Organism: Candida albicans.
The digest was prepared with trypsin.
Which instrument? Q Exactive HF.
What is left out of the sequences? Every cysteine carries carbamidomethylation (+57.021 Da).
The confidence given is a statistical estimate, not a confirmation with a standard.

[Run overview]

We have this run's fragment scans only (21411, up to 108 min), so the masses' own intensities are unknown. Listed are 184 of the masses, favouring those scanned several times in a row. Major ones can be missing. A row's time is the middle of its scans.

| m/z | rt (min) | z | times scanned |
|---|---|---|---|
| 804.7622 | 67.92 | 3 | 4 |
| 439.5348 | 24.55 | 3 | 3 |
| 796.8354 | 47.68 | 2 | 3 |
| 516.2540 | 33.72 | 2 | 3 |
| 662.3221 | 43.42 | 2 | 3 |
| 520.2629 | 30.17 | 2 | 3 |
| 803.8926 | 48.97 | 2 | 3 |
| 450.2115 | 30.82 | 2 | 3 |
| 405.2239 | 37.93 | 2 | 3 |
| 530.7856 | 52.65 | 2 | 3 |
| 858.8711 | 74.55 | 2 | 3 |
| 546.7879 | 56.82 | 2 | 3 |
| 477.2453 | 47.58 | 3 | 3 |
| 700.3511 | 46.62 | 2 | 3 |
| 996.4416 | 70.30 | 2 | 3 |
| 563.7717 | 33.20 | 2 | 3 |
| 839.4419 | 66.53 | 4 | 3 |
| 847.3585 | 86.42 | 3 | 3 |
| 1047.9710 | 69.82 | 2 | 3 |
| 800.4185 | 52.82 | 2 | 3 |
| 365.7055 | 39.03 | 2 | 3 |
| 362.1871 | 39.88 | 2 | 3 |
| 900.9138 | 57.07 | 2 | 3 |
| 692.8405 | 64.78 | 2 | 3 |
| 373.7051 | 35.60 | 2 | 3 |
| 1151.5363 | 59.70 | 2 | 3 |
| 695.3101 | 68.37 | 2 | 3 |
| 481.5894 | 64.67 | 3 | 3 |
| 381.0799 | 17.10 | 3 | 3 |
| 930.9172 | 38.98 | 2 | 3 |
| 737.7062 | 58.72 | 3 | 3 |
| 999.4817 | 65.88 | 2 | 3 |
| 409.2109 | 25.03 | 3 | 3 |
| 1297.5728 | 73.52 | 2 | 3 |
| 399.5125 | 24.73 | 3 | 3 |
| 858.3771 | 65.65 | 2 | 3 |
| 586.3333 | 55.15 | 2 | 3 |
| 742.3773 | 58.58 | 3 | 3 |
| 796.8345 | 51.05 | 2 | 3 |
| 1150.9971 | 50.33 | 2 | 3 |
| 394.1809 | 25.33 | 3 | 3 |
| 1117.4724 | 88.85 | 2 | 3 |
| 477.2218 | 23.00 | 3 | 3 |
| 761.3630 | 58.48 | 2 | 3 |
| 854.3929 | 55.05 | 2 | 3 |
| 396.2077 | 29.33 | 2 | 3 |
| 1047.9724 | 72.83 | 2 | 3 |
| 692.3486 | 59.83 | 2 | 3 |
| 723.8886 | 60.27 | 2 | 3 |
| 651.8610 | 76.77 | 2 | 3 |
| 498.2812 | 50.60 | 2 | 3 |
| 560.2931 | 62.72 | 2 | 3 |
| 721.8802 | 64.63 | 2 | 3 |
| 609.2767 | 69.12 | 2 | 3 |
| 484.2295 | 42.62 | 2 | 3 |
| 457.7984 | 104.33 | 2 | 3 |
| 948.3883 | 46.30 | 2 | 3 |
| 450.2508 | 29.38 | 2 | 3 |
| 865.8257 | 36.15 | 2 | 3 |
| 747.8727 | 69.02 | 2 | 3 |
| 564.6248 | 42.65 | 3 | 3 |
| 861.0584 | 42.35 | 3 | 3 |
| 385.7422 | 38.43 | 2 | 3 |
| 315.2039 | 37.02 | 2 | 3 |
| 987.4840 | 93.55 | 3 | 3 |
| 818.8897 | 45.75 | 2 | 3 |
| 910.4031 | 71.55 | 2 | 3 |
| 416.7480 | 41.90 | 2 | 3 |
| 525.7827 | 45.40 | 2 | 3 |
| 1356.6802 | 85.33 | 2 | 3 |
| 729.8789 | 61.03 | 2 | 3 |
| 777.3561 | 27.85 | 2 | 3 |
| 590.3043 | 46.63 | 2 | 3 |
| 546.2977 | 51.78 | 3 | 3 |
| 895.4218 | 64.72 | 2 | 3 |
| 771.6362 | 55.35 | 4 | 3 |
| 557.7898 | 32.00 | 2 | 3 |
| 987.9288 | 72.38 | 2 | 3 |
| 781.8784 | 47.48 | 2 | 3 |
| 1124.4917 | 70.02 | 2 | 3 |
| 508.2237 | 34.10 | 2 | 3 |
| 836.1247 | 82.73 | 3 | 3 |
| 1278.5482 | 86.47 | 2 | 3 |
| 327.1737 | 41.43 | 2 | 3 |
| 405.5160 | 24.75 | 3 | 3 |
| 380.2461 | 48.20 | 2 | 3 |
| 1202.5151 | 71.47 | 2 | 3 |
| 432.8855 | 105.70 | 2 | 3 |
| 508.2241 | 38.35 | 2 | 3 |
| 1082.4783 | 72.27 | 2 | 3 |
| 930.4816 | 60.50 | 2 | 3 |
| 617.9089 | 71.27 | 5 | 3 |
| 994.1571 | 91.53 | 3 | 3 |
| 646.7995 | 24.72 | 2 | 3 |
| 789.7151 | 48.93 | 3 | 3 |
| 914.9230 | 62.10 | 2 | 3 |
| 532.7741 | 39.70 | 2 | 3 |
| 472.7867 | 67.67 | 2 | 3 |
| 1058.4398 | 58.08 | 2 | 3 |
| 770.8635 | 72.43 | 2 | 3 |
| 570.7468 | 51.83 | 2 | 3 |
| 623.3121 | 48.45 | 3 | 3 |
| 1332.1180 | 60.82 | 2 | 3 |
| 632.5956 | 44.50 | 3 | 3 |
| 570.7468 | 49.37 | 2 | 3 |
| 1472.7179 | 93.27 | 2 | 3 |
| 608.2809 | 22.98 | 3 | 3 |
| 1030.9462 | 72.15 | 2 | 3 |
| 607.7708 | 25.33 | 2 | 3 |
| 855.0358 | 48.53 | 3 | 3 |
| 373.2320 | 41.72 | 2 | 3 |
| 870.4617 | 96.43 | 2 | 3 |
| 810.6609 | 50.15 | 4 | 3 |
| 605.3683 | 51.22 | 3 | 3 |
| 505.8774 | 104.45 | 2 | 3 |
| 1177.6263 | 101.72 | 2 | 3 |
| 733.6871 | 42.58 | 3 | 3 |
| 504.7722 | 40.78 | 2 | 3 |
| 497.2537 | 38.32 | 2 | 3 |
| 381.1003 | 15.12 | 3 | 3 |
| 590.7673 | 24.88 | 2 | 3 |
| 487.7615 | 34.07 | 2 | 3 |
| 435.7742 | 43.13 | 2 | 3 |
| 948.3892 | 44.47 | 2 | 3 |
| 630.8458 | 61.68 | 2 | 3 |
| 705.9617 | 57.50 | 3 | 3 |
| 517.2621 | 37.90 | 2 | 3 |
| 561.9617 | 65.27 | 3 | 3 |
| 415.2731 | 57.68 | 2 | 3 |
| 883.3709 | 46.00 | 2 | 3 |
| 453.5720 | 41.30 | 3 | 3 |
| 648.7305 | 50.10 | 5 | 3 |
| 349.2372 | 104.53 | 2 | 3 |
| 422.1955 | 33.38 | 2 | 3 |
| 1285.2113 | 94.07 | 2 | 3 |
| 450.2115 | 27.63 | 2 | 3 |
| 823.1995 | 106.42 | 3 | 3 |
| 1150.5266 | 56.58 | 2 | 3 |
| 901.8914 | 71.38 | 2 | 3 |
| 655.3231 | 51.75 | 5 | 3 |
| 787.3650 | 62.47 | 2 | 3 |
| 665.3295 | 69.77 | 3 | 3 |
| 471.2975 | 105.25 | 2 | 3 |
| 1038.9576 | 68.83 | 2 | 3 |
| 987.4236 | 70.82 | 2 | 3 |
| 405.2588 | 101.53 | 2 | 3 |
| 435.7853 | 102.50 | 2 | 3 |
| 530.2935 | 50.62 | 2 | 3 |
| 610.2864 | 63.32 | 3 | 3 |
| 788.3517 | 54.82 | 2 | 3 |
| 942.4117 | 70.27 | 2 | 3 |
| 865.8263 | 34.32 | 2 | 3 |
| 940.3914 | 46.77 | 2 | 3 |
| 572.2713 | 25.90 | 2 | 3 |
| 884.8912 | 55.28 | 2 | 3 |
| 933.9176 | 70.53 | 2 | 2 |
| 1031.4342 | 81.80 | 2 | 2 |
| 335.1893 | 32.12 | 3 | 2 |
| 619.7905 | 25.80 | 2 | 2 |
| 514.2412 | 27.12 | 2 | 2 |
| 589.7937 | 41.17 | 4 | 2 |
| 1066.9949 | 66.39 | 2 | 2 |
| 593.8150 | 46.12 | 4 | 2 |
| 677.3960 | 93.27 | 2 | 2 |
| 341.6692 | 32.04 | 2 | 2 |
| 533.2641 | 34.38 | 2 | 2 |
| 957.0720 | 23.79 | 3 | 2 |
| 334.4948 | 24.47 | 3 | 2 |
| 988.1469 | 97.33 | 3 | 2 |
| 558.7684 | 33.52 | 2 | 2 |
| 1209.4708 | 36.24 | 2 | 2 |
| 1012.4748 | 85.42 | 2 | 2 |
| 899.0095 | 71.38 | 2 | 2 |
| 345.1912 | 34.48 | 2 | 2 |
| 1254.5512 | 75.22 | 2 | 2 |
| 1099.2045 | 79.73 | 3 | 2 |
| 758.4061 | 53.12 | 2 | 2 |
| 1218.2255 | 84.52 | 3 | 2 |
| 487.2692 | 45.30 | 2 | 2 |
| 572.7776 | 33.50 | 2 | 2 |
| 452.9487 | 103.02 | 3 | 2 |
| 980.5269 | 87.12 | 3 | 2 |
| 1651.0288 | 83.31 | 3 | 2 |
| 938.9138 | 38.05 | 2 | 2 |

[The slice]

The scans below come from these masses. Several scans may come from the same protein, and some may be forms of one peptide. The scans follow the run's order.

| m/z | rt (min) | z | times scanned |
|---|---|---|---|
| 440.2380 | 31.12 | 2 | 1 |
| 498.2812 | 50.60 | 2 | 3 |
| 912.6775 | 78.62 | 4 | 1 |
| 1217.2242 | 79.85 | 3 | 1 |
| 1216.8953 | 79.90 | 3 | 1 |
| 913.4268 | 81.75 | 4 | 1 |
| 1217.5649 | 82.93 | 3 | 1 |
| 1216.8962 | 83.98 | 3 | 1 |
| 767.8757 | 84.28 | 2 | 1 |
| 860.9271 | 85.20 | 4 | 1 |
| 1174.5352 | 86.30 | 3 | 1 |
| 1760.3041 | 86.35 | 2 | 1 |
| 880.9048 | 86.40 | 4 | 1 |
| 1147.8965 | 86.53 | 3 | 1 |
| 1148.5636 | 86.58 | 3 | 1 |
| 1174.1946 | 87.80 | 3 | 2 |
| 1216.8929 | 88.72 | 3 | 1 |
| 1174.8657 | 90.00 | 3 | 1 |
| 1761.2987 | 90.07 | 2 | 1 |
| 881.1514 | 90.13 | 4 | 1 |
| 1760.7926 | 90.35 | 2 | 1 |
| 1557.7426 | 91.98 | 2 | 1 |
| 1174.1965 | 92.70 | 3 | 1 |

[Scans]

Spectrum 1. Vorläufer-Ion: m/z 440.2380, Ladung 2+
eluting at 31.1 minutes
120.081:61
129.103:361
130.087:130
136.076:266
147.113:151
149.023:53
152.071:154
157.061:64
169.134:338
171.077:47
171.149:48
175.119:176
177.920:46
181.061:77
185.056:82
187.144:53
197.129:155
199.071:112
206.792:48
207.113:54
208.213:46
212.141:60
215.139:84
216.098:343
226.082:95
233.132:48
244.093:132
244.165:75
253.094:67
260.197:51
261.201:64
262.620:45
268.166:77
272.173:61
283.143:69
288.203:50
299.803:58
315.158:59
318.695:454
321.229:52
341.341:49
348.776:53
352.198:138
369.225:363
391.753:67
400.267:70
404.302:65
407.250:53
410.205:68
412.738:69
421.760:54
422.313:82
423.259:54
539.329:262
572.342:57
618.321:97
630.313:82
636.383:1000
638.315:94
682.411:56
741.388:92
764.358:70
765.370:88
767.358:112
Sequence: NEPVAPPR (likely)
Annotation: 175.119 -> y1 | 216.098 -> a2 | 226.082 -> b2-H2O | 244.093 -> b2 | 268.166 -> int(PVA) | 272.173 -> y2 | 318.695 -> y6^2+ | 352.198 -> y3-NH3 | 369.225 -> y3 | 539.329 -> y5 | 636.383 -> y6

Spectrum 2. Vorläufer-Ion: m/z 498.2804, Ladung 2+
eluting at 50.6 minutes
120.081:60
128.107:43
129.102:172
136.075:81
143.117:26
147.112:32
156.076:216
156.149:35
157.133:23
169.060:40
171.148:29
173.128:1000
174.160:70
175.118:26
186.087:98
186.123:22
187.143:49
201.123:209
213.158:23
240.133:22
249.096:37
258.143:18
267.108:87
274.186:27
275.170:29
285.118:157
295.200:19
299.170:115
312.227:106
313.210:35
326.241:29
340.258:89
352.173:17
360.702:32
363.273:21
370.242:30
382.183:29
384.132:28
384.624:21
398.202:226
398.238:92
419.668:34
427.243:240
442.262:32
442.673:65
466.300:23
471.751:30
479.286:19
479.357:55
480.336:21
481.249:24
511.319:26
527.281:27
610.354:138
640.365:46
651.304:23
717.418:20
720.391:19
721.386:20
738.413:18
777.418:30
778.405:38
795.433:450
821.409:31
Sequence: SIGQLVIEH (confident)
Annotation: 156.076 -> y1 | 173.128 -> a2 | 186.087 -> int(GQ) | 201.123 -> b2 | 213.158 -> int(LV) | 240.133 -> b3-H2O | 258.143 -> b3 | 267.108 -> y2-H2O | 285.118 -> y2 | 299.170 -> int(IGQ) | 326.241 -> int(LVI) | 360.702 -> y6-H2O^2+ | 398.202 -> y3 | 398.238 -> int(GQLV) | 610.354 -> y5 | 721.386 -> y6-NH3 | 738.413 -> y6 | 777.418 -> y7-H2O | 778.405 -> y7-NH3 | 795.433 -> y7

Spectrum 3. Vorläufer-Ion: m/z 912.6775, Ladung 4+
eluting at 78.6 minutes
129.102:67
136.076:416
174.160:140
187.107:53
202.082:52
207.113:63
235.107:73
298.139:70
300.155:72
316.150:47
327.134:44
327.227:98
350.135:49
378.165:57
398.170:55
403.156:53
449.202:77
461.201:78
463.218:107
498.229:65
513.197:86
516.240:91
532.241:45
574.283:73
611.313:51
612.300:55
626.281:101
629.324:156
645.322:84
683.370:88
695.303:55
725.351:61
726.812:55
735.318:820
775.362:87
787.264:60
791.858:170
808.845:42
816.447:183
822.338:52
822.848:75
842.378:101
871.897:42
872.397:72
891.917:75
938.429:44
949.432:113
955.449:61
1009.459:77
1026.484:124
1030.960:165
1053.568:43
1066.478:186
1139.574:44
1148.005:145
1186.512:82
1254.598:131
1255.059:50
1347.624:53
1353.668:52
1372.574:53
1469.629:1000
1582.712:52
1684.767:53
Sequence: NSNSLIYYALDVYAYDVTIPGEGCNGDGTSYKK (confident)
Annotation: 129.102 -> y1-H2O | 136.076 -> Imm-Y | 202.082 -> b2 | 207.113 -> int(YA-CO) | 235.107 -> int(YA) | 298.139 -> int(DVT-H2O) | 300.155 -> int(ALD) | 316.150 -> int(DVT) | 327.134 -> int(YY) | 350.135 -> int(AYD) | 378.165 -> int(DVY) | 398.170 -> int(YYA) | 403.156 -> b4 | 449.202 -> int(DVYA) | 463.218 -> int(YALD) | 498.229 -> b5-H2O | 513.197 -> int(YAYD) | 516.240 -> b5 | 611.313 -> b6-H2O | 612.300 -> b6-NH3 | 629.324 -> b6 | 683.370 -> y6 | 735.318 -> y14^2+ | 775.362 -> b7-NH3 | 791.858 -> y15^2+ | 842.378 -> y16^2+ | 891.917 -> y17^2+ | 938.429 -> b8-NH3 | 949.432 -> y18^2+ | 955.449 -> b8 | 1009.459 -> b9-NH3 | 1026.484 -> b9 | 1030.960 -> y19^2+ | 1066.478 -> y20^2+ | 1139.574 -> b10 | 1148.005 -> y21^2+ | 1186.512 -> y11 | 1254.598 -> b11 | 1255.059 -> y23^2+ | 1353.668 -> b12 | 1372.574 -> y13 | 1469.629 -> y14 | 1582.712 -> y15

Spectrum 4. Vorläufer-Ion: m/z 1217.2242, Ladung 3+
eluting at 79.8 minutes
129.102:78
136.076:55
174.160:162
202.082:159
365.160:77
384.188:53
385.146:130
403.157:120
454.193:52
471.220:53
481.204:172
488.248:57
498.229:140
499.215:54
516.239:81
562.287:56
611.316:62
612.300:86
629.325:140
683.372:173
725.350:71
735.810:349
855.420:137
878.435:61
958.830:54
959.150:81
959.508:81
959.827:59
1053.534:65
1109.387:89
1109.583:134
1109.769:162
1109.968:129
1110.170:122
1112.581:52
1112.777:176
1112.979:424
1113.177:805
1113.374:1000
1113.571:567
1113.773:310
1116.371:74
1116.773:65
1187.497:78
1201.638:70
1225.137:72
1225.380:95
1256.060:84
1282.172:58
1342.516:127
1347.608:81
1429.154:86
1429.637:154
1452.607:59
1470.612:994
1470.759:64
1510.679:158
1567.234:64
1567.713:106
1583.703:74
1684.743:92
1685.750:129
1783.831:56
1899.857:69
Sequence: NSNSLIYYALDVYAYDVTIPGEGCN(deam)GDGTSYKK isolated at M+1 (probable)
Annotation: 129.102 -> y1-H2O | 136.076 -> Imm-Y | 202.082 -> b2 | 385.146 -> b4-H2O | 403.157 -> b4 | 488.248 -> a5 | 498.229 -> b5-H2O | 499.215 -> b5-NH3 | 516.239 -> b5 | 611.316 -> b6-H2O | 612.300 -> b6-NH3 | 629.325 -> b6 | 683.372 -> y6 | 735.810 -> y14^2+ | 855.420 -> y8 | 1187.497 -> y11 | 1347.608 -> y25^2+ | 1429.154 -> y26^2+ | 1452.607 -> y14-H2O | 1470.612 -> y14 | 1510.679 -> y27^2+ | 1567.234 -> y28^2+ | 1583.703 -> y15 | 1684.743 -> y16 | 1685.750 -> y16 iso1 | 1783.831 -> y17

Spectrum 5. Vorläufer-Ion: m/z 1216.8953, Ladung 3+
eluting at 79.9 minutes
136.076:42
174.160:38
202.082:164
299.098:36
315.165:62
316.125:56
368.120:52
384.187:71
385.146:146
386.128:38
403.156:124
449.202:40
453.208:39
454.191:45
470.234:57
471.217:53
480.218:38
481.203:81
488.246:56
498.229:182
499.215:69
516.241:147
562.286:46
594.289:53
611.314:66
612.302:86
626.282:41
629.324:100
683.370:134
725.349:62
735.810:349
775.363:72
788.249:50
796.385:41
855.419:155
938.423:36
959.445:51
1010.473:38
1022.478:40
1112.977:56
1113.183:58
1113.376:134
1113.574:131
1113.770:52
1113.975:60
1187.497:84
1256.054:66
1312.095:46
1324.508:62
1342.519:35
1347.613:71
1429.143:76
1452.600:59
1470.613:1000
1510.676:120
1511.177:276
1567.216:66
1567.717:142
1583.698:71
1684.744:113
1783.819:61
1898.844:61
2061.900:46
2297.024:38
Against scan 3, the neutral mass is about 0.98 Da heavier. Recurring here: that scan's b2, b4, b5, b6 and y6. Moved by the same mass, divided by the ion's charge: that scan's y11 to 1187.497, y14 to 1470.613, y14^2+ to 735.810, y15 to 1583.698.
Sequence: NSNSLIYYALDVYAYDVTIPGEGCN(deam)GDGTSYKK (confident)
Annotation: 136.076 -> Imm-Y | 202.082 -> b2 | 299.098 -> b3-NH3 | 315.165 -> int(NSL) | 316.125 -> b3 | 385.146 -> b4-H2O | 386.128 -> b4-NH3 | 403.156 -> b4 | 449.202 -> int(DVYA) | 488.246 -> a5 | 498.229 -> b5-H2O | 499.215 -> b5-NH3 | 516.241 -> b5 | 611.314 -> b6-H2O | 612.302 -> b6-NH3 | 629.324 -> b6 | 683.370 -> y6 | 735.810 -> y14^2+ | 775.363 -> b7-NH3 | 855.419 -> y8 | 938.423 -> b8-NH3 | 1187.497 -> y11 | 1312.095 -> y24^2+ | 1347.613 -> y25^2+ | 1429.143 -> y26^2+ | 1452.600 -> y14-H2O | 1470.613 -> y14 | 1510.676 -> y27^2+ | 1511.177 -> y27^2+ iso1 | 1567.216 -> y28^2+ | 1567.717 -> y28^2+ iso1 | 1583.698 -> y15 | 1684.744 -> y16 | 1783.819 -> y17 | 1898.844 -> y18 | 2061.900 -> y19

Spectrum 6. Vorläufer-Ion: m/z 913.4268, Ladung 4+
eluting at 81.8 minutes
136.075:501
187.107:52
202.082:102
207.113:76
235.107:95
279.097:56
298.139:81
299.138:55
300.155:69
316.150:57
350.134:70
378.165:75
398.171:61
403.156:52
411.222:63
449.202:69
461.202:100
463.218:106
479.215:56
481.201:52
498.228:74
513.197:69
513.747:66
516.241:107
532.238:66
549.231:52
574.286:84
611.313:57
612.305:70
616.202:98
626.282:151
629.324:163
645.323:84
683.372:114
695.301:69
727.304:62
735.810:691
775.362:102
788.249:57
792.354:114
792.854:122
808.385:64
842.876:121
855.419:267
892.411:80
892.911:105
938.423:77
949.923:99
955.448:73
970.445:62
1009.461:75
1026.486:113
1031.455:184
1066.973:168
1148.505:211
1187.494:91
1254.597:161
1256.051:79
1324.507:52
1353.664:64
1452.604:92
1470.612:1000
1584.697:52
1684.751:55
Sequence: NSNSLIYYALDVYAYDVTIPGEGCN(deam)GDGTSYKK isolated at M+2 (probable)
Annotation: 136.075 -> Imm-Y | 202.082 -> b2 | 207.113 -> int(YA-CO) | 235.107 -> int(YA) | 279.097 -> int(YD) | 298.139 -> int(DVT-H2O) | 300.155 -> int(ALD) | 316.150 -> int(DVT) | 350.134 -> int(AYD) | 378.165 -> int(DVY) | 398.171 -> int(YYA) | 403.156 -> b4 | 449.202 -> int(DVYA) | 463.218 -> int(YALD) | 479.215 -> int(YDVT) | 498.228 -> b5-H2O | 513.197 -> int(YAYD) | 516.241 -> b5 | 611.313 -> b6-H2O | 616.202 -> int(PGEGCN(deam)) | 629.324 -> b6 | 683.372 -> y6 | 727.304 -> y14-NH3^2+ | 735.810 -> y14^2+ | 775.362 -> b7-NH3 | 792.354 -> y15^2+ | 792.854 -> y15^2+ iso1 | 842.876 -> y16^2+ | 855.419 -> y8 | 892.411 -> y17^2+ | 892.911 -> y17^2+ iso1 | 938.423 -> b8-NH3 | 949.923 -> y18^2+ | 955.448 -> b8 | 970.445 -> y9 | 1009.461 -> b9-NH3 | 1026.486 -> b9 | 1031.455 -> y19^2+ | 1066.973 -> y20^2+ | 1148.505 -> y21^2+ | 1187.494 -> y11 | 1254.597 -> b11 | 1353.664 -> b12 | 1452.604 -> y14-H2O | 1470.612 -> y14 | 1684.751 -> y16

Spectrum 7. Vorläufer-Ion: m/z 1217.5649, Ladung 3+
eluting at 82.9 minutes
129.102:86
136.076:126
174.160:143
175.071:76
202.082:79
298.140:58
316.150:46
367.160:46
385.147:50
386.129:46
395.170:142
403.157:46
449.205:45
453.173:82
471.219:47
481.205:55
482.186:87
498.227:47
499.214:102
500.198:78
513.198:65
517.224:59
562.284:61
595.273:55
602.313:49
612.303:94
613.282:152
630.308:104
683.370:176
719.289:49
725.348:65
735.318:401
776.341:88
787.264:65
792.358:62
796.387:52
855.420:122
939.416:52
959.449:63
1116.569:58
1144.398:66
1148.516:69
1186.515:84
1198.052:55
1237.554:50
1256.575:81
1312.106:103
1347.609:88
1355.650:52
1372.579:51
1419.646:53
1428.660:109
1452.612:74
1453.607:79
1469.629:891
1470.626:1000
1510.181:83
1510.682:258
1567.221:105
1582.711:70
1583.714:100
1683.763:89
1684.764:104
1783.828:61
Sequence: NSN(deam)SLIYYALDVYAYDVTIPGEGCNGDGTSYKK isolated at M+2 (probable)
Annotation: 129.102 -> y1-H2O | 136.076 -> Imm-Y | 202.082 -> b2 | 298.140 -> int(N(deam)SL-H2O) | 316.150 -> int(N(deam)SL) | 386.129 -> b4-H2O | 449.205 -> int(DVYA) | 499.214 -> b5-H2O | 500.198 -> b5-NH3 | 513.198 -> int(YAYD) | 517.224 -> b5 | 602.313 -> a6 | 612.303 -> b6-H2O | 613.282 -> b6-NH3 | 630.308 -> b6 | 683.370 -> y6 | 735.318 -> y14^2+ | 776.341 -> b7-NH3 | 855.420 -> y8 | 939.416 -> b8-NH3 | 1186.515 -> y11 | 1372.579 -> y13 | 1419.646 -> y26-H2O^2+ | 1428.660 -> y26^2+ | 1452.612 -> y14-NH3 | 1453.607 -> y14-NH3 iso1 | 1469.629 -> y14 | 1470.626 -> y14 iso1 | 1510.181 -> y27^2+ | 1510.682 -> y27^2+ iso1 | 1582.711 -> y15 | 1583.714 -> y15 iso1 | 1683.763 -> y16 | 1684.764 -> y16 iso1

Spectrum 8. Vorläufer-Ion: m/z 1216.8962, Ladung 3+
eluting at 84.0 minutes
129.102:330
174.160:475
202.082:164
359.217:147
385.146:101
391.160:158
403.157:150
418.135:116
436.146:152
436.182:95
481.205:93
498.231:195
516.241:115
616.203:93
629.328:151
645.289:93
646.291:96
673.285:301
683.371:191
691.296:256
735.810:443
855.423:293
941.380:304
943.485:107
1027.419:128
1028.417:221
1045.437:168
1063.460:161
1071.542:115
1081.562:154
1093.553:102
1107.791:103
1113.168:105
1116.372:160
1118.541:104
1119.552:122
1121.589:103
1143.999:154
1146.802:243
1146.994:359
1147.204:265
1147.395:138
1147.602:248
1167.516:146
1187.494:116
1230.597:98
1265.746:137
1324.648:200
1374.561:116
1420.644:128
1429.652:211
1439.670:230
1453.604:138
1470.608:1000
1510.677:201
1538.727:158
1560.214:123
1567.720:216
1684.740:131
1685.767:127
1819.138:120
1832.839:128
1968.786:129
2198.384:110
The same precursor as scan 5, but 4 min later. Recurring here: scan 5's b6, y6, y8, y11, y14, y14^2+, y16 and y27^2+.
Sequence: NSNSLIYYALDVYAYDVTIPGEGCN(deam)GDGTSYKK (probable)
Annotation: 129.102 -> y1-H2O | 202.082 -> b2 | 385.146 -> b4-H2O | 403.157 -> b4 | 498.231 -> b5-H2O | 516.241 -> b5 | 616.203 -> int(PGEGCN(deam)) | 629.328 -> b6 | 683.371 -> y6 | 735.810 -> y14^2+ | 855.423 -> y8 | 1187.494 -> y11 | 1420.644 -> y26-NH3^2+ | 1453.604 -> y14-NH3 | 1470.608 -> y14 | 1510.677 -> y27^2+ | 1684.740 -> y16

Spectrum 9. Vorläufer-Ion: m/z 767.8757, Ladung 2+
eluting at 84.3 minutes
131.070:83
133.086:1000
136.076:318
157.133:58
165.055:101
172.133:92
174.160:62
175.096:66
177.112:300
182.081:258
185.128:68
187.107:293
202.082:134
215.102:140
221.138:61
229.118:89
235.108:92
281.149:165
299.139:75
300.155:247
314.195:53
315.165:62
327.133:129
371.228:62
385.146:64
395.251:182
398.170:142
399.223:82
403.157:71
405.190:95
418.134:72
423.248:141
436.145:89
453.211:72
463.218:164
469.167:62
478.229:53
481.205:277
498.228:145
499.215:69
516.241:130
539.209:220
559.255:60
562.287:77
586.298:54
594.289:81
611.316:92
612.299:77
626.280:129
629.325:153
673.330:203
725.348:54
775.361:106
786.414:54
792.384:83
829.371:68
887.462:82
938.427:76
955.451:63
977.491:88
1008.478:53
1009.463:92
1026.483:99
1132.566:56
Against scan 3, the neutral mass is about 2112.94 Da lighter. The peaks in common include scan 3's b2, b4, b5, b6, b8 and b9.
Sequence: NSNSLIYYALDVY (confident)
Annotation: 136.076 -> Imm-Y | 182.081 -> y1 | 202.082 -> b2 | 281.149 -> y2 | 300.155 -> int(ALD) | 315.165 -> int(NSL) | 385.146 -> b4-H2O | 398.170 -> int(YYA) | 399.223 -> int(ALDV) | 403.157 -> b4 | 463.218 -> int(YALD) | 498.228 -> b5-H2O | 499.215 -> b5-NH3 | 516.241 -> b5 | 562.287 -> y5-H2O | 611.316 -> b6-H2O | 612.299 -> b6-NH3 | 629.325 -> b6 | 725.348 -> y6-H2O | 775.361 -> b7-NH3 | 792.384 -> b7 | 938.427 -> b8-NH3 | 955.451 -> b8 | 1008.478 -> b9-H2O | 1009.463 -> b9-NH3 | 1026.483 -> b9

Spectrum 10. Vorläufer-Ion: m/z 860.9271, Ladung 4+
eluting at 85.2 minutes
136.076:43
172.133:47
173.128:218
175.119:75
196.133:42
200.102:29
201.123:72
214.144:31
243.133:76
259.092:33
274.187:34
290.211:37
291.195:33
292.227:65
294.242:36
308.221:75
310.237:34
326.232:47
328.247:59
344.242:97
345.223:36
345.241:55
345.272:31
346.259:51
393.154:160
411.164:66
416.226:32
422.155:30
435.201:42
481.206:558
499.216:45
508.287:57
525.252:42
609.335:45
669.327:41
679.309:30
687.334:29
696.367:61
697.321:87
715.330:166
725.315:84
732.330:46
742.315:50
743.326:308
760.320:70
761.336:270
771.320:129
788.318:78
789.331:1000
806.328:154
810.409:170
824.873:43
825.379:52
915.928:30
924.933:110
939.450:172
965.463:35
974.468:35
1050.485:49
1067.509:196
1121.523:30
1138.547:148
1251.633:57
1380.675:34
Sequence: SIGQLVIEHYADTYEEVLELAQENSTYAVR (confident)
Annotation: 136.076 -> Imm-Y | 173.128 -> a2 | 175.119 -> y1 | 201.123 -> b2 | 274.187 -> y2 | 345.223 -> y3 | 422.155 -> int(YEE) | 508.287 -> y4 | 525.252 -> y9-H2O^2+ | 609.335 -> y5 | 696.367 -> y6 | 810.409 -> y7 | 915.928 -> b16-H2O^2+ | 924.933 -> b16^2+ | 939.450 -> y8 | 965.463 -> b17-H2O^2+ | 974.468 -> b17^2+ | 1050.485 -> y9-NH3 | 1067.509 -> y9 | 1121.523 -> y10-NH3 | 1138.547 -> y10 | 1251.633 -> y11 | 1380.675 -> y12

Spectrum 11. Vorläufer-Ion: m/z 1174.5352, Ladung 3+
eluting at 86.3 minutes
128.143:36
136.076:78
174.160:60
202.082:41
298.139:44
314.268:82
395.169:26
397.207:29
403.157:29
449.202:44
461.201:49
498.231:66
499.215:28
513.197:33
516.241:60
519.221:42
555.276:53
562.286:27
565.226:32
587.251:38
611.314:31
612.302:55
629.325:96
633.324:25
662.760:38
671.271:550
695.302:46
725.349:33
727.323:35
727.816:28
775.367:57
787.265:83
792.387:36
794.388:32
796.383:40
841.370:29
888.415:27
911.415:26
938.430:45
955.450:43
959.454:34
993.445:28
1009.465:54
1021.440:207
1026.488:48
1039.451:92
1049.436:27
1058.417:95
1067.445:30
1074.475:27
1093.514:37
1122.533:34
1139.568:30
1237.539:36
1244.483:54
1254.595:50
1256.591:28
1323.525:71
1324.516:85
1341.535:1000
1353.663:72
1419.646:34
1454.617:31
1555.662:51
Sequence: NSNSLIYYALDVYAYDVTIPGEGCNGDGTSYK isolated at M+2 (confident)
Annotation: 136.076 -> Imm-Y | 202.082 -> b2 | 397.207 -> y3 | 403.157 -> b4 | 449.202 -> int(DVYA) | 498.231 -> b5-H2O | 499.215 -> b5-NH3 | 513.197 -> int(YAYD) | 516.241 -> b5 | 555.276 -> y5 | 611.314 -> b6-H2O | 612.302 -> b6-NH3 | 629.325 -> b6 | 662.760 -> y13-NH3^2+ | 671.271 -> y13^2+ | 727.323 -> y7 | 727.816 -> y14^2+ | 775.367 -> b7-NH3 | 792.387 -> b7 | 841.370 -> y8 | 938.430 -> b8-NH3 | 955.450 -> b8 | 1009.465 -> b9-NH3 | 1026.488 -> b9 | 1058.417 -> y10 | 1139.568 -> b10 | 1244.483 -> y12 | 1254.595 -> b11 | 1323.525 -> y13-H2O | 1324.516 -> y13-NH3 | 1341.535 -> y13 | 1353.663 -> b12 | 1454.617 -> y14 | 1555.662 -> y15

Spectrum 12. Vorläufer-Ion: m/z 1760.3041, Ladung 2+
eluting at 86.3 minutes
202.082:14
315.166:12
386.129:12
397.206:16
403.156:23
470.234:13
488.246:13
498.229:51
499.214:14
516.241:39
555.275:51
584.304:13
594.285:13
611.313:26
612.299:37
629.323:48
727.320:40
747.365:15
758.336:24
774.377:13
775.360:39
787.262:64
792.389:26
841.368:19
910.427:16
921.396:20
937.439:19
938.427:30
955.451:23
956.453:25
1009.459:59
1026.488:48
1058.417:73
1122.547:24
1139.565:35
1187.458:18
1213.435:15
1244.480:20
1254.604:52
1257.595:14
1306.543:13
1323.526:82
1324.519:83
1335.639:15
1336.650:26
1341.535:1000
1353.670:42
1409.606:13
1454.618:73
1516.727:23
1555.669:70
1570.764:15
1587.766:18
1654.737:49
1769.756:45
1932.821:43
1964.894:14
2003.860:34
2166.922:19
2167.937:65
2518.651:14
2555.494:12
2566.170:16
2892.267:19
Relative to scan 3, the neutral mass is about 128.09 Da lighter. The peaks in common include that scan's b4, b5, b6, b8, b9, b10, b11 and b12. Shifted by that mass: that scan's y6 to 555.275 (y5 here), y11 to 1058.417 (y10 here), y13 to 1244.480 (y12 here), y14 to 1341.535 (y13 here), y15 to 1454.618 (y14 here).
Sequence: NSNSLIYYALDVYAYDVTIPGEGCNGDGTSYK (confident)
Annotation: 202.082 -> b2 | 315.166 -> int(NSL) | 386.129 -> b4-NH3 | 397.206 -> y3 | 403.156 -> b4 | 488.246 -> a5 | 498.229 -> b5-H2O | 499.214 -> b5-NH3 | 516.241 -> b5 | 555.275 -> y5 | 611.313 -> b6-H2O | 612.299 -> b6-NH3 | 629.323 -> b6 | 727.320 -> y7 | 774.377 -> b7-H2O | 775.360 -> b7-NH3 | 792.389 -> b7 | 841.368 -> y8 | 937.439 -> b8-H2O | 938.427 -> b8-NH3 | 955.451 -> b8 | 956.453 -> b8 iso1 | 1009.459 -> b9-NH3 | 1026.488 -> b9 | 1058.417 -> y10 | 1122.547 -> b10-NH3 | 1139.565 -> b10 | 1187.458 -> y11 | 1244.480 -> y12 | 1254.604 -> b11 | 1323.526 -> y13-H2O | 1324.519 -> y13-NH3 | 1335.639 -> b12-H2O | 1336.650 -> b12-NH3 | 1341.535 -> y13 | 1353.670 -> b12 | 1454.618 -> y14 | 1516.727 -> b13 | 1555.669 -> y15 | 1587.766 -> b14 | 1654.737 -> y16 | 1769.756 -> y17 | 1932.821 -> y18 | 2003.860 -> y19 | 2166.922 -> y20

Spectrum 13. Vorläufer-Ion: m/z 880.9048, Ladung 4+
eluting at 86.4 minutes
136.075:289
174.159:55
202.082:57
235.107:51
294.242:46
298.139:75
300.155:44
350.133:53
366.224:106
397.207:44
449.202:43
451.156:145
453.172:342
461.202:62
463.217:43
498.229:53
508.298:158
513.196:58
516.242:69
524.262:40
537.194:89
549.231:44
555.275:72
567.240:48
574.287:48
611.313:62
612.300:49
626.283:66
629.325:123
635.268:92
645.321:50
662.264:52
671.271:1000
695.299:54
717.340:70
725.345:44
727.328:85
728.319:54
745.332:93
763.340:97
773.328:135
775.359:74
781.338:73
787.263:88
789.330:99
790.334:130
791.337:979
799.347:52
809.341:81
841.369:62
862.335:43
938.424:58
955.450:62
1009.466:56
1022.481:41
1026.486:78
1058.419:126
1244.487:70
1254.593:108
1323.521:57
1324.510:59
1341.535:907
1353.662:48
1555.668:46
Sequence: NSNSLIYYALDVYAYDVTIPGEGCNGDGTSYK isolated at M+1 (probable)
Annotation: 136.075 -> Imm-Y | 202.082 -> b2 | 235.107 -> int(YA) | 300.155 -> int(ALD) | 350.133 -> int(AYD) | 397.207 -> y3 | 449.202 -> int(DVYA) | 463.217 -> int(YALD) | 498.229 -> b5-H2O | 513.196 -> int(YAYD) | 516.242 -> b5 | 555.275 -> y5 | 611.313 -> b6-H2O | 612.300 -> b6-NH3 | 629.325 -> b6 | 662.264 -> y13-H2O^2+ | 671.271 -> y13^2+ | 727.328 -> y7 | 775.359 -> b7-NH3 | 841.369 -> y8 | 938.424 -> b8-NH3 | 955.450 -> b8 | 1009.466 -> b9-NH3 | 1026.486 -> b9 | 1058.419 -> y10 | 1244.487 -> y12 | 1254.593 -> b11 | 1323.521 -> y13-H2O | 1324.510 -> y13-NH3 | 1341.535 -> y13 | 1353.662 -> b12 | 1555.668 -> y15

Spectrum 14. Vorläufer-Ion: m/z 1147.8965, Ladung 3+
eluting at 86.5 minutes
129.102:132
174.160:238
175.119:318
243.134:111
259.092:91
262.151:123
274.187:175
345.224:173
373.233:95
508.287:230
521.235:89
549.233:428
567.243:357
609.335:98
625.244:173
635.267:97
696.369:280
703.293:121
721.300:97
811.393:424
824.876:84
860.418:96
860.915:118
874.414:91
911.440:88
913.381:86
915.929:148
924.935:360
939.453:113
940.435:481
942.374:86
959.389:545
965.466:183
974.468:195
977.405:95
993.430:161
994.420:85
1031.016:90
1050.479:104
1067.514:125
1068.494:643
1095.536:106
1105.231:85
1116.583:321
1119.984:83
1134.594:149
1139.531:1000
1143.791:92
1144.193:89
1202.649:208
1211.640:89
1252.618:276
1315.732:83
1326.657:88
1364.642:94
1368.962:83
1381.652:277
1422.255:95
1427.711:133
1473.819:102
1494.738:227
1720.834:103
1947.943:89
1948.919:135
Compared with scan 10, the neutral mass is about 0.99 Da heavier. Recurring here: scan 10's b16^2+, b17^2+, y1, y2, y3, y4, y5 and y6. Moved by the same mass: that scan's y7 to 811.393, y8 to 940.435, y9 to 1068.494, y10 to 1139.531, y11 to 1252.618.
Sequence: SIGQLVIEHYADTYEEVLELAQEN(deam)STYAVR (confident)
Annotation: 175.119 -> y1 | 243.134 -> int(IE) | 259.092 -> int(EE) | 274.187 -> y2 | 345.224 -> y3 | 508.287 -> y4 | 609.335 -> y5 | 696.369 -> y6 | 811.393 -> y7 | 860.418 -> b15^2+ | 860.915 -> b15^2+ iso1 | 915.929 -> b16-H2O^2+ | 924.935 -> b16^2+ | 940.435 -> y8 | 965.466 -> b17-H2O^2+ | 974.468 -> b17^2+ | 1031.016 -> b18^2+ | 1050.479 -> y9-H2O | 1068.494 -> y9 | 1095.536 -> b19^2+ | 1139.531 -> y10 | 1211.640 -> b11 | 1252.618 -> y11 | 1326.657 -> b12 | 1364.642 -> y12-NH3 | 1381.652 -> y12 | 1427.711 -> b13 | 1494.738 -> y13 | 1947.943 -> b17

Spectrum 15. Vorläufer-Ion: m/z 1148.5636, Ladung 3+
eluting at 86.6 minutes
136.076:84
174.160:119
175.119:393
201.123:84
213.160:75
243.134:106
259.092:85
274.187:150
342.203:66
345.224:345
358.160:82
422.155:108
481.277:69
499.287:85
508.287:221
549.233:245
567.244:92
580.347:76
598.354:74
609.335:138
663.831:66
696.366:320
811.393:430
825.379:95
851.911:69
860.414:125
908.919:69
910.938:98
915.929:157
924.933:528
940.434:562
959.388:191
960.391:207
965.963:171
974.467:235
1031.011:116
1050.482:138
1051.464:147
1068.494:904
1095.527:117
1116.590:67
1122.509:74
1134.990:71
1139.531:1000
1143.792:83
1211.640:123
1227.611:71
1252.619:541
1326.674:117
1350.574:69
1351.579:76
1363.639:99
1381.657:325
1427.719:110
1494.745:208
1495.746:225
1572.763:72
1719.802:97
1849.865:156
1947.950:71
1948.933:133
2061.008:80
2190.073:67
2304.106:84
Sequence: SIGQLVIEHYADTYEEVLELAQEN(deam)STYAVR isolated at M+2 (probable)
Annotation: 136.076 -> Imm-Y | 175.119 -> y1 | 201.123 -> b2 | 213.160 -> int(LV) | 243.134 -> int(IE) | 259.092 -> int(EE) | 274.187 -> y2 | 342.203 -> int(VIE) | 345.224 -> y3 | 358.160 -> int(EEV) | 422.155 -> int(YEE) | 481.277 -> b5-H2O | 499.287 -> b5 | 508.287 -> y4 | 580.347 -> b6-H2O | 598.354 -> b6 | 609.335 -> y5 | 663.831 -> b12^2+ | 696.366 -> y6 | 811.393 -> y7 | 860.414 -> b15^2+ | 915.929 -> b16-H2O^2+ | 924.933 -> b16^2+ | 940.434 -> y8 | 965.963 -> b17-NH3^2+ | 974.467 -> b17^2+ | 1031.011 -> b18^2+ | 1050.482 -> y9-H2O | 1051.464 -> y9-NH3 | 1068.494 -> y9 | 1095.527 -> b19^2+ | 1122.509 -> y10-NH3 | 1139.531 -> y10 | 1211.640 -> b11 | 1252.619 -> y11 | 1326.674 -> b12 | 1363.639 -> y12-H2O | 1381.657 -> y12 | 1427.719 -> b13 | 1494.745 -> y13 | 1495.746 -> y13 iso1 | 1572.763 -> b14-H2O | 2061.008 -> b18 | 2190.073 -> b19

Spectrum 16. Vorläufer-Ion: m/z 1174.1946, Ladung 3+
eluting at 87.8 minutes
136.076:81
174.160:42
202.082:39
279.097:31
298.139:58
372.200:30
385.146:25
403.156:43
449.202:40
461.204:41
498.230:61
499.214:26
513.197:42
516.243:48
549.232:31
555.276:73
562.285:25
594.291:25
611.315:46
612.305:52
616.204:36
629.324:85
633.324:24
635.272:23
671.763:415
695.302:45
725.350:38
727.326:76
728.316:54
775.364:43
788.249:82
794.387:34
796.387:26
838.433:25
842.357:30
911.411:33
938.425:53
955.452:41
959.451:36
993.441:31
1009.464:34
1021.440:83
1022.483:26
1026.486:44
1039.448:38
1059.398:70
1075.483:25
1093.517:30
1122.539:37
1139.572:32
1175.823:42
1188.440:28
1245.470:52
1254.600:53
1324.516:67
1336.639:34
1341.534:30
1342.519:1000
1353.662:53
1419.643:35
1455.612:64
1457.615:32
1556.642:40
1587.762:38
Relative to scan 12, the neutral mass is about 0.97 Da heavier. The peaks in common include that scan's b8, b9, b10, b11, b12, b14, y5 and y7. Shifted by that mass: scan 12's y10 to 1059.398, y11 to 1188.440, y12 to 1245.470, y13 to 1342.519, y14 to 1455.612.
Sequence: NSNSLIYYALDVYAYDVTIPGEGCN(deam)GDGTSYK (confident)
Annotation: 136.076 -> Imm-Y | 202.082 -> b2 | 279.097 -> int(YD) | 385.146 -> b4-H2O | 403.156 -> b4 | 449.202 -> int(DVYA) | 498.230 -> b5-H2O | 499.214 -> b5-NH3 | 513.197 -> int(YAYD) | 516.243 -> b5 | 555.276 -> y5 | 611.315 -> b6-H2O | 612.305 -> b6-NH3 | 616.204 -> int(PGEGCN(deam)) | 629.324 -> b6 | 671.763 -> y13^2+ | 727.326 -> y7 | 728.316 -> y14^2+ | 775.364 -> b7-NH3 | 842.357 -> y8 | 938.425 -> b8-NH3 | 955.452 -> b8 | 1009.464 -> b9-NH3 | 1026.486 -> b9 | 1059.398 -> y10 | 1122.539 -> b10-NH3 | 1139.572 -> b10 | 1188.440 -> y11 | 1245.470 -> y12 | 1254.600 -> b11 | 1324.516 -> y13-H2O | 1336.639 -> b12-NH3 | 1342.519 -> y13 | 1353.662 -> b12 | 1455.612 -> y14 | 1556.642 -> y15 | 1587.762 -> b14

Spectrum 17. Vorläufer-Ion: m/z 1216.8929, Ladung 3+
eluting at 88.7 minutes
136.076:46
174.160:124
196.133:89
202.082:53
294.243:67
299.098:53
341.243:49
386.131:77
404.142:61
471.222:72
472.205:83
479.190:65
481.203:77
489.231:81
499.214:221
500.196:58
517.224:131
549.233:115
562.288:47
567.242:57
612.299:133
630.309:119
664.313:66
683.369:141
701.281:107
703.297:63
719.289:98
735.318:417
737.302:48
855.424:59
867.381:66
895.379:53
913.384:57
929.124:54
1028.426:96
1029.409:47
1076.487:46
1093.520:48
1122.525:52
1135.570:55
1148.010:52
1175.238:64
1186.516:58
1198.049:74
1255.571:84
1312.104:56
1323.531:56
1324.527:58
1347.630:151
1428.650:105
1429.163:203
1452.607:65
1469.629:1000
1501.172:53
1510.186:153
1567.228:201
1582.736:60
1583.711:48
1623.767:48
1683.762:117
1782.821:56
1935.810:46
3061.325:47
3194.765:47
The same precursor as scan 5, but 9 min later. A modification may sit on another residue here, which would move the fragments between the two sites. Shared peaks include scan 5's b2, y6 and y8.
Sequence: NSN(deam)SLIYYALDVYAYDVTIPGEGCNGDGTSYKK (likely) or N(deam)SNSLIYYALDVYAYDVTIPGEGCNGDGTSYKK (unlikely)
Annotation (first sequence): 136.076 -> Imm-Y | 202.082 -> b2 | 299.098 -> b3-H2O | 386.131 -> b4-H2O | 404.142 -> b4 | 489.231 -> a5 | 499.214 -> b5-H2O | 500.196 -> b5-NH3 | 517.224 -> b5 | 612.299 -> b6-H2O | 630.309 -> b6 | 683.369 -> y6 | 735.318 -> y14^2+ | 855.424 -> y8 | 1148.010 -> y21^2+ | 1186.516 -> y11 | 1255.571 -> b11 | 1428.650 -> y26^2+ | 1429.163 -> y26^2+ iso1 | 1452.607 -> y14-NH3 | 1469.629 -> y14 | 1501.172 -> y27-H2O^2+ | 1510.186 -> y27^2+ | 1683.762 -> y16 | 1782.821 -> y17

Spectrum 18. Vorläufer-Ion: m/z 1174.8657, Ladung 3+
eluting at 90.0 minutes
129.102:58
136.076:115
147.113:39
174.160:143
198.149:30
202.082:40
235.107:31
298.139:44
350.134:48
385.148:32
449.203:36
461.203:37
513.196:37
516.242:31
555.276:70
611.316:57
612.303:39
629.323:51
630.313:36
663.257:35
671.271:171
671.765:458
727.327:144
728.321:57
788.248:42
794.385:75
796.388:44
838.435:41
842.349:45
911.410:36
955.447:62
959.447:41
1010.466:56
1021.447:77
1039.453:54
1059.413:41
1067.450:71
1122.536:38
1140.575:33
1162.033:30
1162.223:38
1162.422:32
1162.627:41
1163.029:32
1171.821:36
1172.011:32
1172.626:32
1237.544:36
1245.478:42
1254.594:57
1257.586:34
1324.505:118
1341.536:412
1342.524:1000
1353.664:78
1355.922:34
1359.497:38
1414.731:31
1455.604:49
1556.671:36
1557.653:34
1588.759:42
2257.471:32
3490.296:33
Sequence: NSNSLIYYALDVYAYDVTIPGEGCN(deam)GDGTSYK isolated at M+2 (probable)
Annotation: 129.102 -> y1-H2O | 136.076 -> Imm-Y | 147.113 -> y1 | 202.082 -> b2 | 235.107 -> int(YA) | 350.134 -> int(AYD) | 385.148 -> b4-H2O | 449.203 -> int(DVYA) | 513.196 -> int(YAYD) | 516.242 -> b5 | 555.276 -> y5 | 611.316 -> b6-H2O | 612.303 -> b6-NH3 | 629.323 -> b6 | 663.257 -> y13-NH3^2+ | 671.765 -> y13^2+ | 727.327 -> y7 | 842.349 -> y8 | 955.447 -> b8 | 1059.413 -> y10 | 1122.536 -> b10-NH3 | 1245.478 -> y12 | 1254.594 -> b11 | 1324.505 -> y13-H2O | 1342.524 -> y13 | 1353.664 -> b12 | 1455.604 -> y14 | 1556.671 -> y15

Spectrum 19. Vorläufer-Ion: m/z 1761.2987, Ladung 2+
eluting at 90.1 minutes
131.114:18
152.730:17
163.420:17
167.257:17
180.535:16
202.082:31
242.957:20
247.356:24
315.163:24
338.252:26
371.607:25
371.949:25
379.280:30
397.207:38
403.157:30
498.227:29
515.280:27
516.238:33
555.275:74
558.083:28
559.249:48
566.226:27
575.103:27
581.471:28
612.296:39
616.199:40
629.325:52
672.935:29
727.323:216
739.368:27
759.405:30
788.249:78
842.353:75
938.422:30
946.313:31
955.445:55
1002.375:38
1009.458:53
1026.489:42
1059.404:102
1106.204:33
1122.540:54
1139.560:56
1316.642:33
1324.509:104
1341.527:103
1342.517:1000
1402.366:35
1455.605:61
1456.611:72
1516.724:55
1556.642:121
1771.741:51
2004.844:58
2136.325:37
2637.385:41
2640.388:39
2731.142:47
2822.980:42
Sequence: NSNSLIYYALDVYAYDVTIPGEGCN(deam)GDGTSYK isolated at M+1 (probable)
Annotation: 202.082 -> b2 | 315.163 -> int(NSL) | 397.207 -> y3 | 403.157 -> b4 | 498.227 -> b5-H2O | 516.238 -> b5 | 555.275 -> y5 | 612.296 -> b6-NH3 | 616.199 -> int(PGEGCN(deam)) | 629.325 -> b6 | 727.323 -> y7 | 842.353 -> y8 | 938.422 -> b8-NH3 | 955.445 -> b8 | 1002.375 -> y9 | 1009.458 -> b9-NH3 | 1026.489 -> b9 | 1059.404 -> y10 | 1122.540 -> b10-NH3 | 1139.560 -> b10 | 1324.509 -> y13-H2O | 1342.517 -> y13 | 1455.605 -> y14 | 1456.611 -> y14 iso1 | 1516.724 -> b13 | 1556.642 -> y15 | 2004.844 -> y19

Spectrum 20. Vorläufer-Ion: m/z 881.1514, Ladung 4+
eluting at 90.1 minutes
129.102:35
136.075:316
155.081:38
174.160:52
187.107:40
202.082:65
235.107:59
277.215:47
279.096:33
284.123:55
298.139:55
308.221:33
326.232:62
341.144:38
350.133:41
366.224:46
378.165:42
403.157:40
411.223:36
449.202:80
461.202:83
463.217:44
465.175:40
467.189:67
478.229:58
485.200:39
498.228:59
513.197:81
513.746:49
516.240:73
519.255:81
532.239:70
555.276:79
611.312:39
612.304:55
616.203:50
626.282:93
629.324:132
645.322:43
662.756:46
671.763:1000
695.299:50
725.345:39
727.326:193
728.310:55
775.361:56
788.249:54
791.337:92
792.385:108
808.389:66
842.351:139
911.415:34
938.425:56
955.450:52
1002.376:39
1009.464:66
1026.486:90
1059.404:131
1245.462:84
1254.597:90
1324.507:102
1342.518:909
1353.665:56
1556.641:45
Sequence: NSNSLIYYALDVYAYDVTIPGEGCN(deam)GDGTSYK isolated at M+1 (probable)
Annotation: 129.102 -> y1-H2O | 136.075 -> Imm-Y | 155.081 -> int(PG) | 202.082 -> b2 | 235.107 -> int(YA) | 279.096 -> int(YD) | 284.123 -> int(PGE) | 341.144 -> int(PGEG) | 350.133 -> int(AYD) | 378.165 -> int(DVY) | 403.157 -> b4 | 449.202 -> int(DVYA) | 463.217 -> int(YALD) | 498.228 -> b5-H2O | 513.197 -> int(YAYD) | 516.240 -> b5 | 555.276 -> y5 | 611.312 -> b6-H2O | 616.203 -> int(PGEGCN(deam)) | 629.324 -> b6 | 662.756 -> y13-H2O^2+ | 671.763 -> y13^2+ | 727.326 -> y7 | 728.310 -> y14^2+ | 775.361 -> b7-NH3 | 792.385 -> b7 | 842.351 -> y8 | 938.425 -> b8-NH3 | 955.450 -> b8 | 1002.376 -> y9 | 1009.464 -> b9-NH3 | 1026.486 -> b9 | 1059.404 -> y10 | 1245.462 -> y12 | 1254.597 -> b11 | 1324.507 -> y13-H2O | 1342.518 -> y13 | 1353.665 -> b12 | 1556.641 -> y15

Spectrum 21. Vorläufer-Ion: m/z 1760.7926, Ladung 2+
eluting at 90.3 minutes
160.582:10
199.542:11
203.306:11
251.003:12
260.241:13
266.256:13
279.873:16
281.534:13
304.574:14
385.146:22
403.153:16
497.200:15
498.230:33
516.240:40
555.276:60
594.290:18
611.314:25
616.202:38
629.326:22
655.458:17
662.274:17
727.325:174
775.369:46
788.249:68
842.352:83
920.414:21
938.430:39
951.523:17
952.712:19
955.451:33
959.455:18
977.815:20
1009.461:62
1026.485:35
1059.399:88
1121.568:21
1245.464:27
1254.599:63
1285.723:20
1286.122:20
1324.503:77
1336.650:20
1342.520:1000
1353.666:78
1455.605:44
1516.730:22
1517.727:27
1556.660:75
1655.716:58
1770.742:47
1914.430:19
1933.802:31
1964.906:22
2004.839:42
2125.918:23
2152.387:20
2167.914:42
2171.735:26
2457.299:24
Same neutral mass as scan 16, at another charge, but 3 min later. Shared peaks include scan 16's y5, y7, y8, y10, y12, y13, y14 and y15.
Sequence: NSNSLIYYALDVYAYDVTIPGEGCN(deam)GDGTSYK (confident)
Annotation: 385.146 -> b4-H2O | 403.153 -> b4 | 498.230 -> b5-H2O | 516.240 -> b5 | 555.276 -> y5 | 611.314 -> b6-H2O | 616.202 -> int(PGEGCN(deam)) | 629.326 -> b6 | 727.325 -> y7 | 775.369 -> b7-NH3 | 842.352 -> y8 | 938.430 -> b8-NH3 | 955.451 -> b8 | 1009.461 -> b9-NH3 | 1026.485 -> b9 | 1059.399 -> y10 | 1121.568 -> b10-H2O | 1245.464 -> y12 | 1254.599 -> b11 | 1324.503 -> y13-H2O | 1336.650 -> b12-NH3 | 1342.520 -> y13 | 1353.666 -> b12 | 1455.605 -> y14 | 1516.730 -> b13 | 1517.727 -> b13 iso1 | 1556.660 -> y15 | 1655.716 -> y16 | 1770.742 -> y17 | 1933.802 -> y18 | 1964.906 -> b17 | 2004.839 -> y19 | 2167.914 -> y20

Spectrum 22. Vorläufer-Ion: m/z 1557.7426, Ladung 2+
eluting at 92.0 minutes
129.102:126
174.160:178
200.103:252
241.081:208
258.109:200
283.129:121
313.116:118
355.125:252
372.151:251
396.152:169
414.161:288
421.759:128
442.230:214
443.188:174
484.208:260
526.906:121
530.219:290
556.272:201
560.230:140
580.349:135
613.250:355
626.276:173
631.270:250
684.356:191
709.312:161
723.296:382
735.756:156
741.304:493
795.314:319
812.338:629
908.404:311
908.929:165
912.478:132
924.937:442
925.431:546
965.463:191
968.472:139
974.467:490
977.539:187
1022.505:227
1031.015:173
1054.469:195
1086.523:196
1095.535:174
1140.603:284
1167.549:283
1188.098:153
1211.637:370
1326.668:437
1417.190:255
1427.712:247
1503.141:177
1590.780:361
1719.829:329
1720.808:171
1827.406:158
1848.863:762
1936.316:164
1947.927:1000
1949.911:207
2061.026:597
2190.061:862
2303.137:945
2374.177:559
Relative to scan 10, this peptide measures about 326.21 Da lighter. Shared peaks include scan 10's b16^2+ and b17^2+. Shifted by that mass: that scan's y5 to 283.129 (y2 here), y7 to 484.208 (y4 here), y8 to 613.250 (y5 here), y9 to 741.304 (y6 here), y10 to 812.338 (y7 here).
Sequence: SIGQLVIEHYADTYEEVLELAQENSTY (confident)
Annotation: 200.103 -> int(AQ) | 258.109 -> int(QE) | 283.129 -> y2 | 372.151 -> int(QEN) | 442.230 -> int(ELAQ) | 443.188 -> int(AQEN) | 484.208 -> y4 | 580.349 -> b6-H2O | 613.250 -> y5 | 723.296 -> y6-H2O | 741.304 -> y6 | 795.314 -> y7-NH3 | 812.338 -> y7 | 908.404 -> y8-NH3 | 924.937 -> b16^2+ | 925.431 -> y8 | 965.463 -> b17-H2O^2+ | 974.467 -> b17^2+ | 977.539 -> b9 | 1022.505 -> b18-NH3^2+ | 1031.015 -> b18^2+ | 1054.469 -> y9 | 1086.523 -> b19-H2O^2+ | 1095.535 -> b19^2+ | 1140.603 -> b10 | 1167.549 -> y10 | 1211.637 -> b11 | 1326.668 -> b12 | 1427.712 -> b13 | 1590.780 -> b14 | 1719.829 -> b15 | 1848.863 -> b16 | 1947.927 -> b17 | 2061.026 -> b18 | 2190.061 -> b19 | 2303.137 -> b20 | 2374.177 -> b21

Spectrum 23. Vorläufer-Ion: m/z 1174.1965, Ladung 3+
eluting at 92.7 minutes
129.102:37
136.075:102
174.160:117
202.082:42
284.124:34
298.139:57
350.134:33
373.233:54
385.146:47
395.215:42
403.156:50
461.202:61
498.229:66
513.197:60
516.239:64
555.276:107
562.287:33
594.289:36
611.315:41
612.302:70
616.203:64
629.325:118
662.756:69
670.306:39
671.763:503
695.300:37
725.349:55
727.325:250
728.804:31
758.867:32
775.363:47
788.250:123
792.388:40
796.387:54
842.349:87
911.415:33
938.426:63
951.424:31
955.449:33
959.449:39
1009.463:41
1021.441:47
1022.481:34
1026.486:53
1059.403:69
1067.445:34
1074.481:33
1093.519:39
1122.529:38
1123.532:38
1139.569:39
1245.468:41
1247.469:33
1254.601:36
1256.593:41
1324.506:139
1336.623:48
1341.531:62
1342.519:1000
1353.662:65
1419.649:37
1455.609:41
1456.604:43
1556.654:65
Same neutral mass as scan 21, in a different charge state, but 2 min later. The peaks in common include that scan's y5, y7, y8, y10, y12, y13, y14 and y15.
Sequence: NSNSLIYYALDVYAYDVTIPGEGCN(deam)GDGTSYK (confident)
Annotation: 129.102 -> y1-H2O | 136.075 -> Imm-Y | 202.082 -> b2 | 284.124 -> int(PGE) | 350.134 -> int(AYD) | 385.146 -> b4-H2O | 403.156 -> b4 | 498.229 -> b5-H2O | 513.197 -> int(YAYD) | 516.239 -> b5 | 555.276 -> y5 | 611.315 -> b6-H2O | 612.302 -> b6-NH3 | 616.203 -> int(PGEGCN(deam)) | 629.325 -> b6 | 662.756 -> y13-H2O^2+ | 670.306 -> y6 | 671.763 -> y13^2+ | 727.325 -> y7 | 775.363 -> b7-NH3 | 792.388 -> b7 | 842.349 -> y8 | 938.426 -> b8-NH3 | 955.449 -> b8 | 1009.463 -> b9-NH3 | 1026.486 -> b9 | 1059.403 -> y10 | 1139.569 -> b10 | 1245.468 -> y12 | 1254.601 -> b11 | 1324.506 -> y13-H2O | 1342.519 -> y13 | 1353.662 -> b12 | 1455.609 -> y14 | 1456.604 -> y14 iso1 | 1556.654 -> y15

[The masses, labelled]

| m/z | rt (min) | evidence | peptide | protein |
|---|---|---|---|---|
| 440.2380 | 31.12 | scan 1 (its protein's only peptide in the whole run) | NEPVAPPR (uncertain) | Calnexin (A0A1D8PM03), if the peptide is right (rests on one peptide) |
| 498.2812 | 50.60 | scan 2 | SIGQLVIEH | PRA1 |
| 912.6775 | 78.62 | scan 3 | NSNSLIYYALDVYAYDVTIPGEGCNGDGTSYKK | PRA1 |
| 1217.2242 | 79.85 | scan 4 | NSNSLIYYALDVYAYDVTIPGEGCN(deam)GDGTSYKK isolated at M+1 | PRA1 |
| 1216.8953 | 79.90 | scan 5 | NSNSLIYYALDVYAYDVTIPGEGCN(deam)GDGTSYKK | PRA1 |
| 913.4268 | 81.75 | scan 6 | NSNSLIYYALDVYAYDVTIPGEGCN(deam)GDGTSYKK isolated at M+2 | PRA1 |
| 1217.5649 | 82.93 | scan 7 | NSN(deam)SLIYYALDVYAYDVTIPGEGCNGDGTSYKK isolated at M+2 | PRA1 |
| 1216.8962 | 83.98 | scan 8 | NSNSLIYYALDVYAYDVTIPGEGCN(deam)GDGTSYKK | PRA1 |
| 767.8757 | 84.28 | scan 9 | NSNSLIYYALDVY | PRA1 |
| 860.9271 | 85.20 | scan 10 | SIGQLVIEHYADTYEEVLELAQENSTYAVR | PRA1 |
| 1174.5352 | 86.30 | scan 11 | NSNSLIYYALDVYAYDVTIPGEGCNGDGTSYK isolated at M+2 | PRA1 |
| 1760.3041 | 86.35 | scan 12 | NSNSLIYYALDVYAYDVTIPGEGCNGDGTSYK | PRA1 |
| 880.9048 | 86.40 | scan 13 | NSNSLIYYALDVYAYDVTIPGEGCNGDGTSYK isolated at M+1 | PRA1 |
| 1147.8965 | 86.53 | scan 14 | SIGQLVIEHYADTYEEVLELAQEN(deam)STYAVR | PRA1 |
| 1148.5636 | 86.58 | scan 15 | SIGQLVIEHYADTYEEVLELAQEN(deam)STYAVR isolated at M+2 | PRA1 |
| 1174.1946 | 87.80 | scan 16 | NSNSLIYYALDVYAYDVTIPGEGCN(deam)GDGTSYK | PRA1 |
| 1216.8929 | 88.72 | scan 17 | NSN(deam)SLIYYALDVYAYDVTIPGEGCNGDGTSYKK (site uncertain) | PRA1 |
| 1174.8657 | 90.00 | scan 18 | NSNSLIYYALDVYAYDVTIPGEGCN(deam)GDGTSYK isolated at M+2 | PRA1 |
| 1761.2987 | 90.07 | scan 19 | NSNSLIYYALDVYAYDVTIPGEGCN(deam)GDGTSYK isolated at M+1 | PRA1 |
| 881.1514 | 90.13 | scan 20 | NSNSLIYYALDVYAYDVTIPGEGCN(deam)GDGTSYK isolated at M+1 | PRA1 |
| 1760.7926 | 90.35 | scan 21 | NSNSLIYYALDVYAYDVTIPGEGCN(deam)GDGTSYK | PRA1 |
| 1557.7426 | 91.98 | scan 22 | SIGQLVIEHYADTYEEVLELAQENSTY | PRA1 |
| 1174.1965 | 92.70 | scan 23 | NSNSLIYYALDVYAYDVTIPGEGCN(deam)GDGTSYK | PRA1 |

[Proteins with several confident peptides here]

- Scans 2, 3, 4, 5, 6, 7, 8, 9, 10, 11, 12, 13, 14, 15, 16, 17, 18, 19, 20, 21, 22 and 23: 6 peptides of pH-regulated antigen PRA1 (PRA1, P87020). These scans cover residues 185-247 of its 299 residues.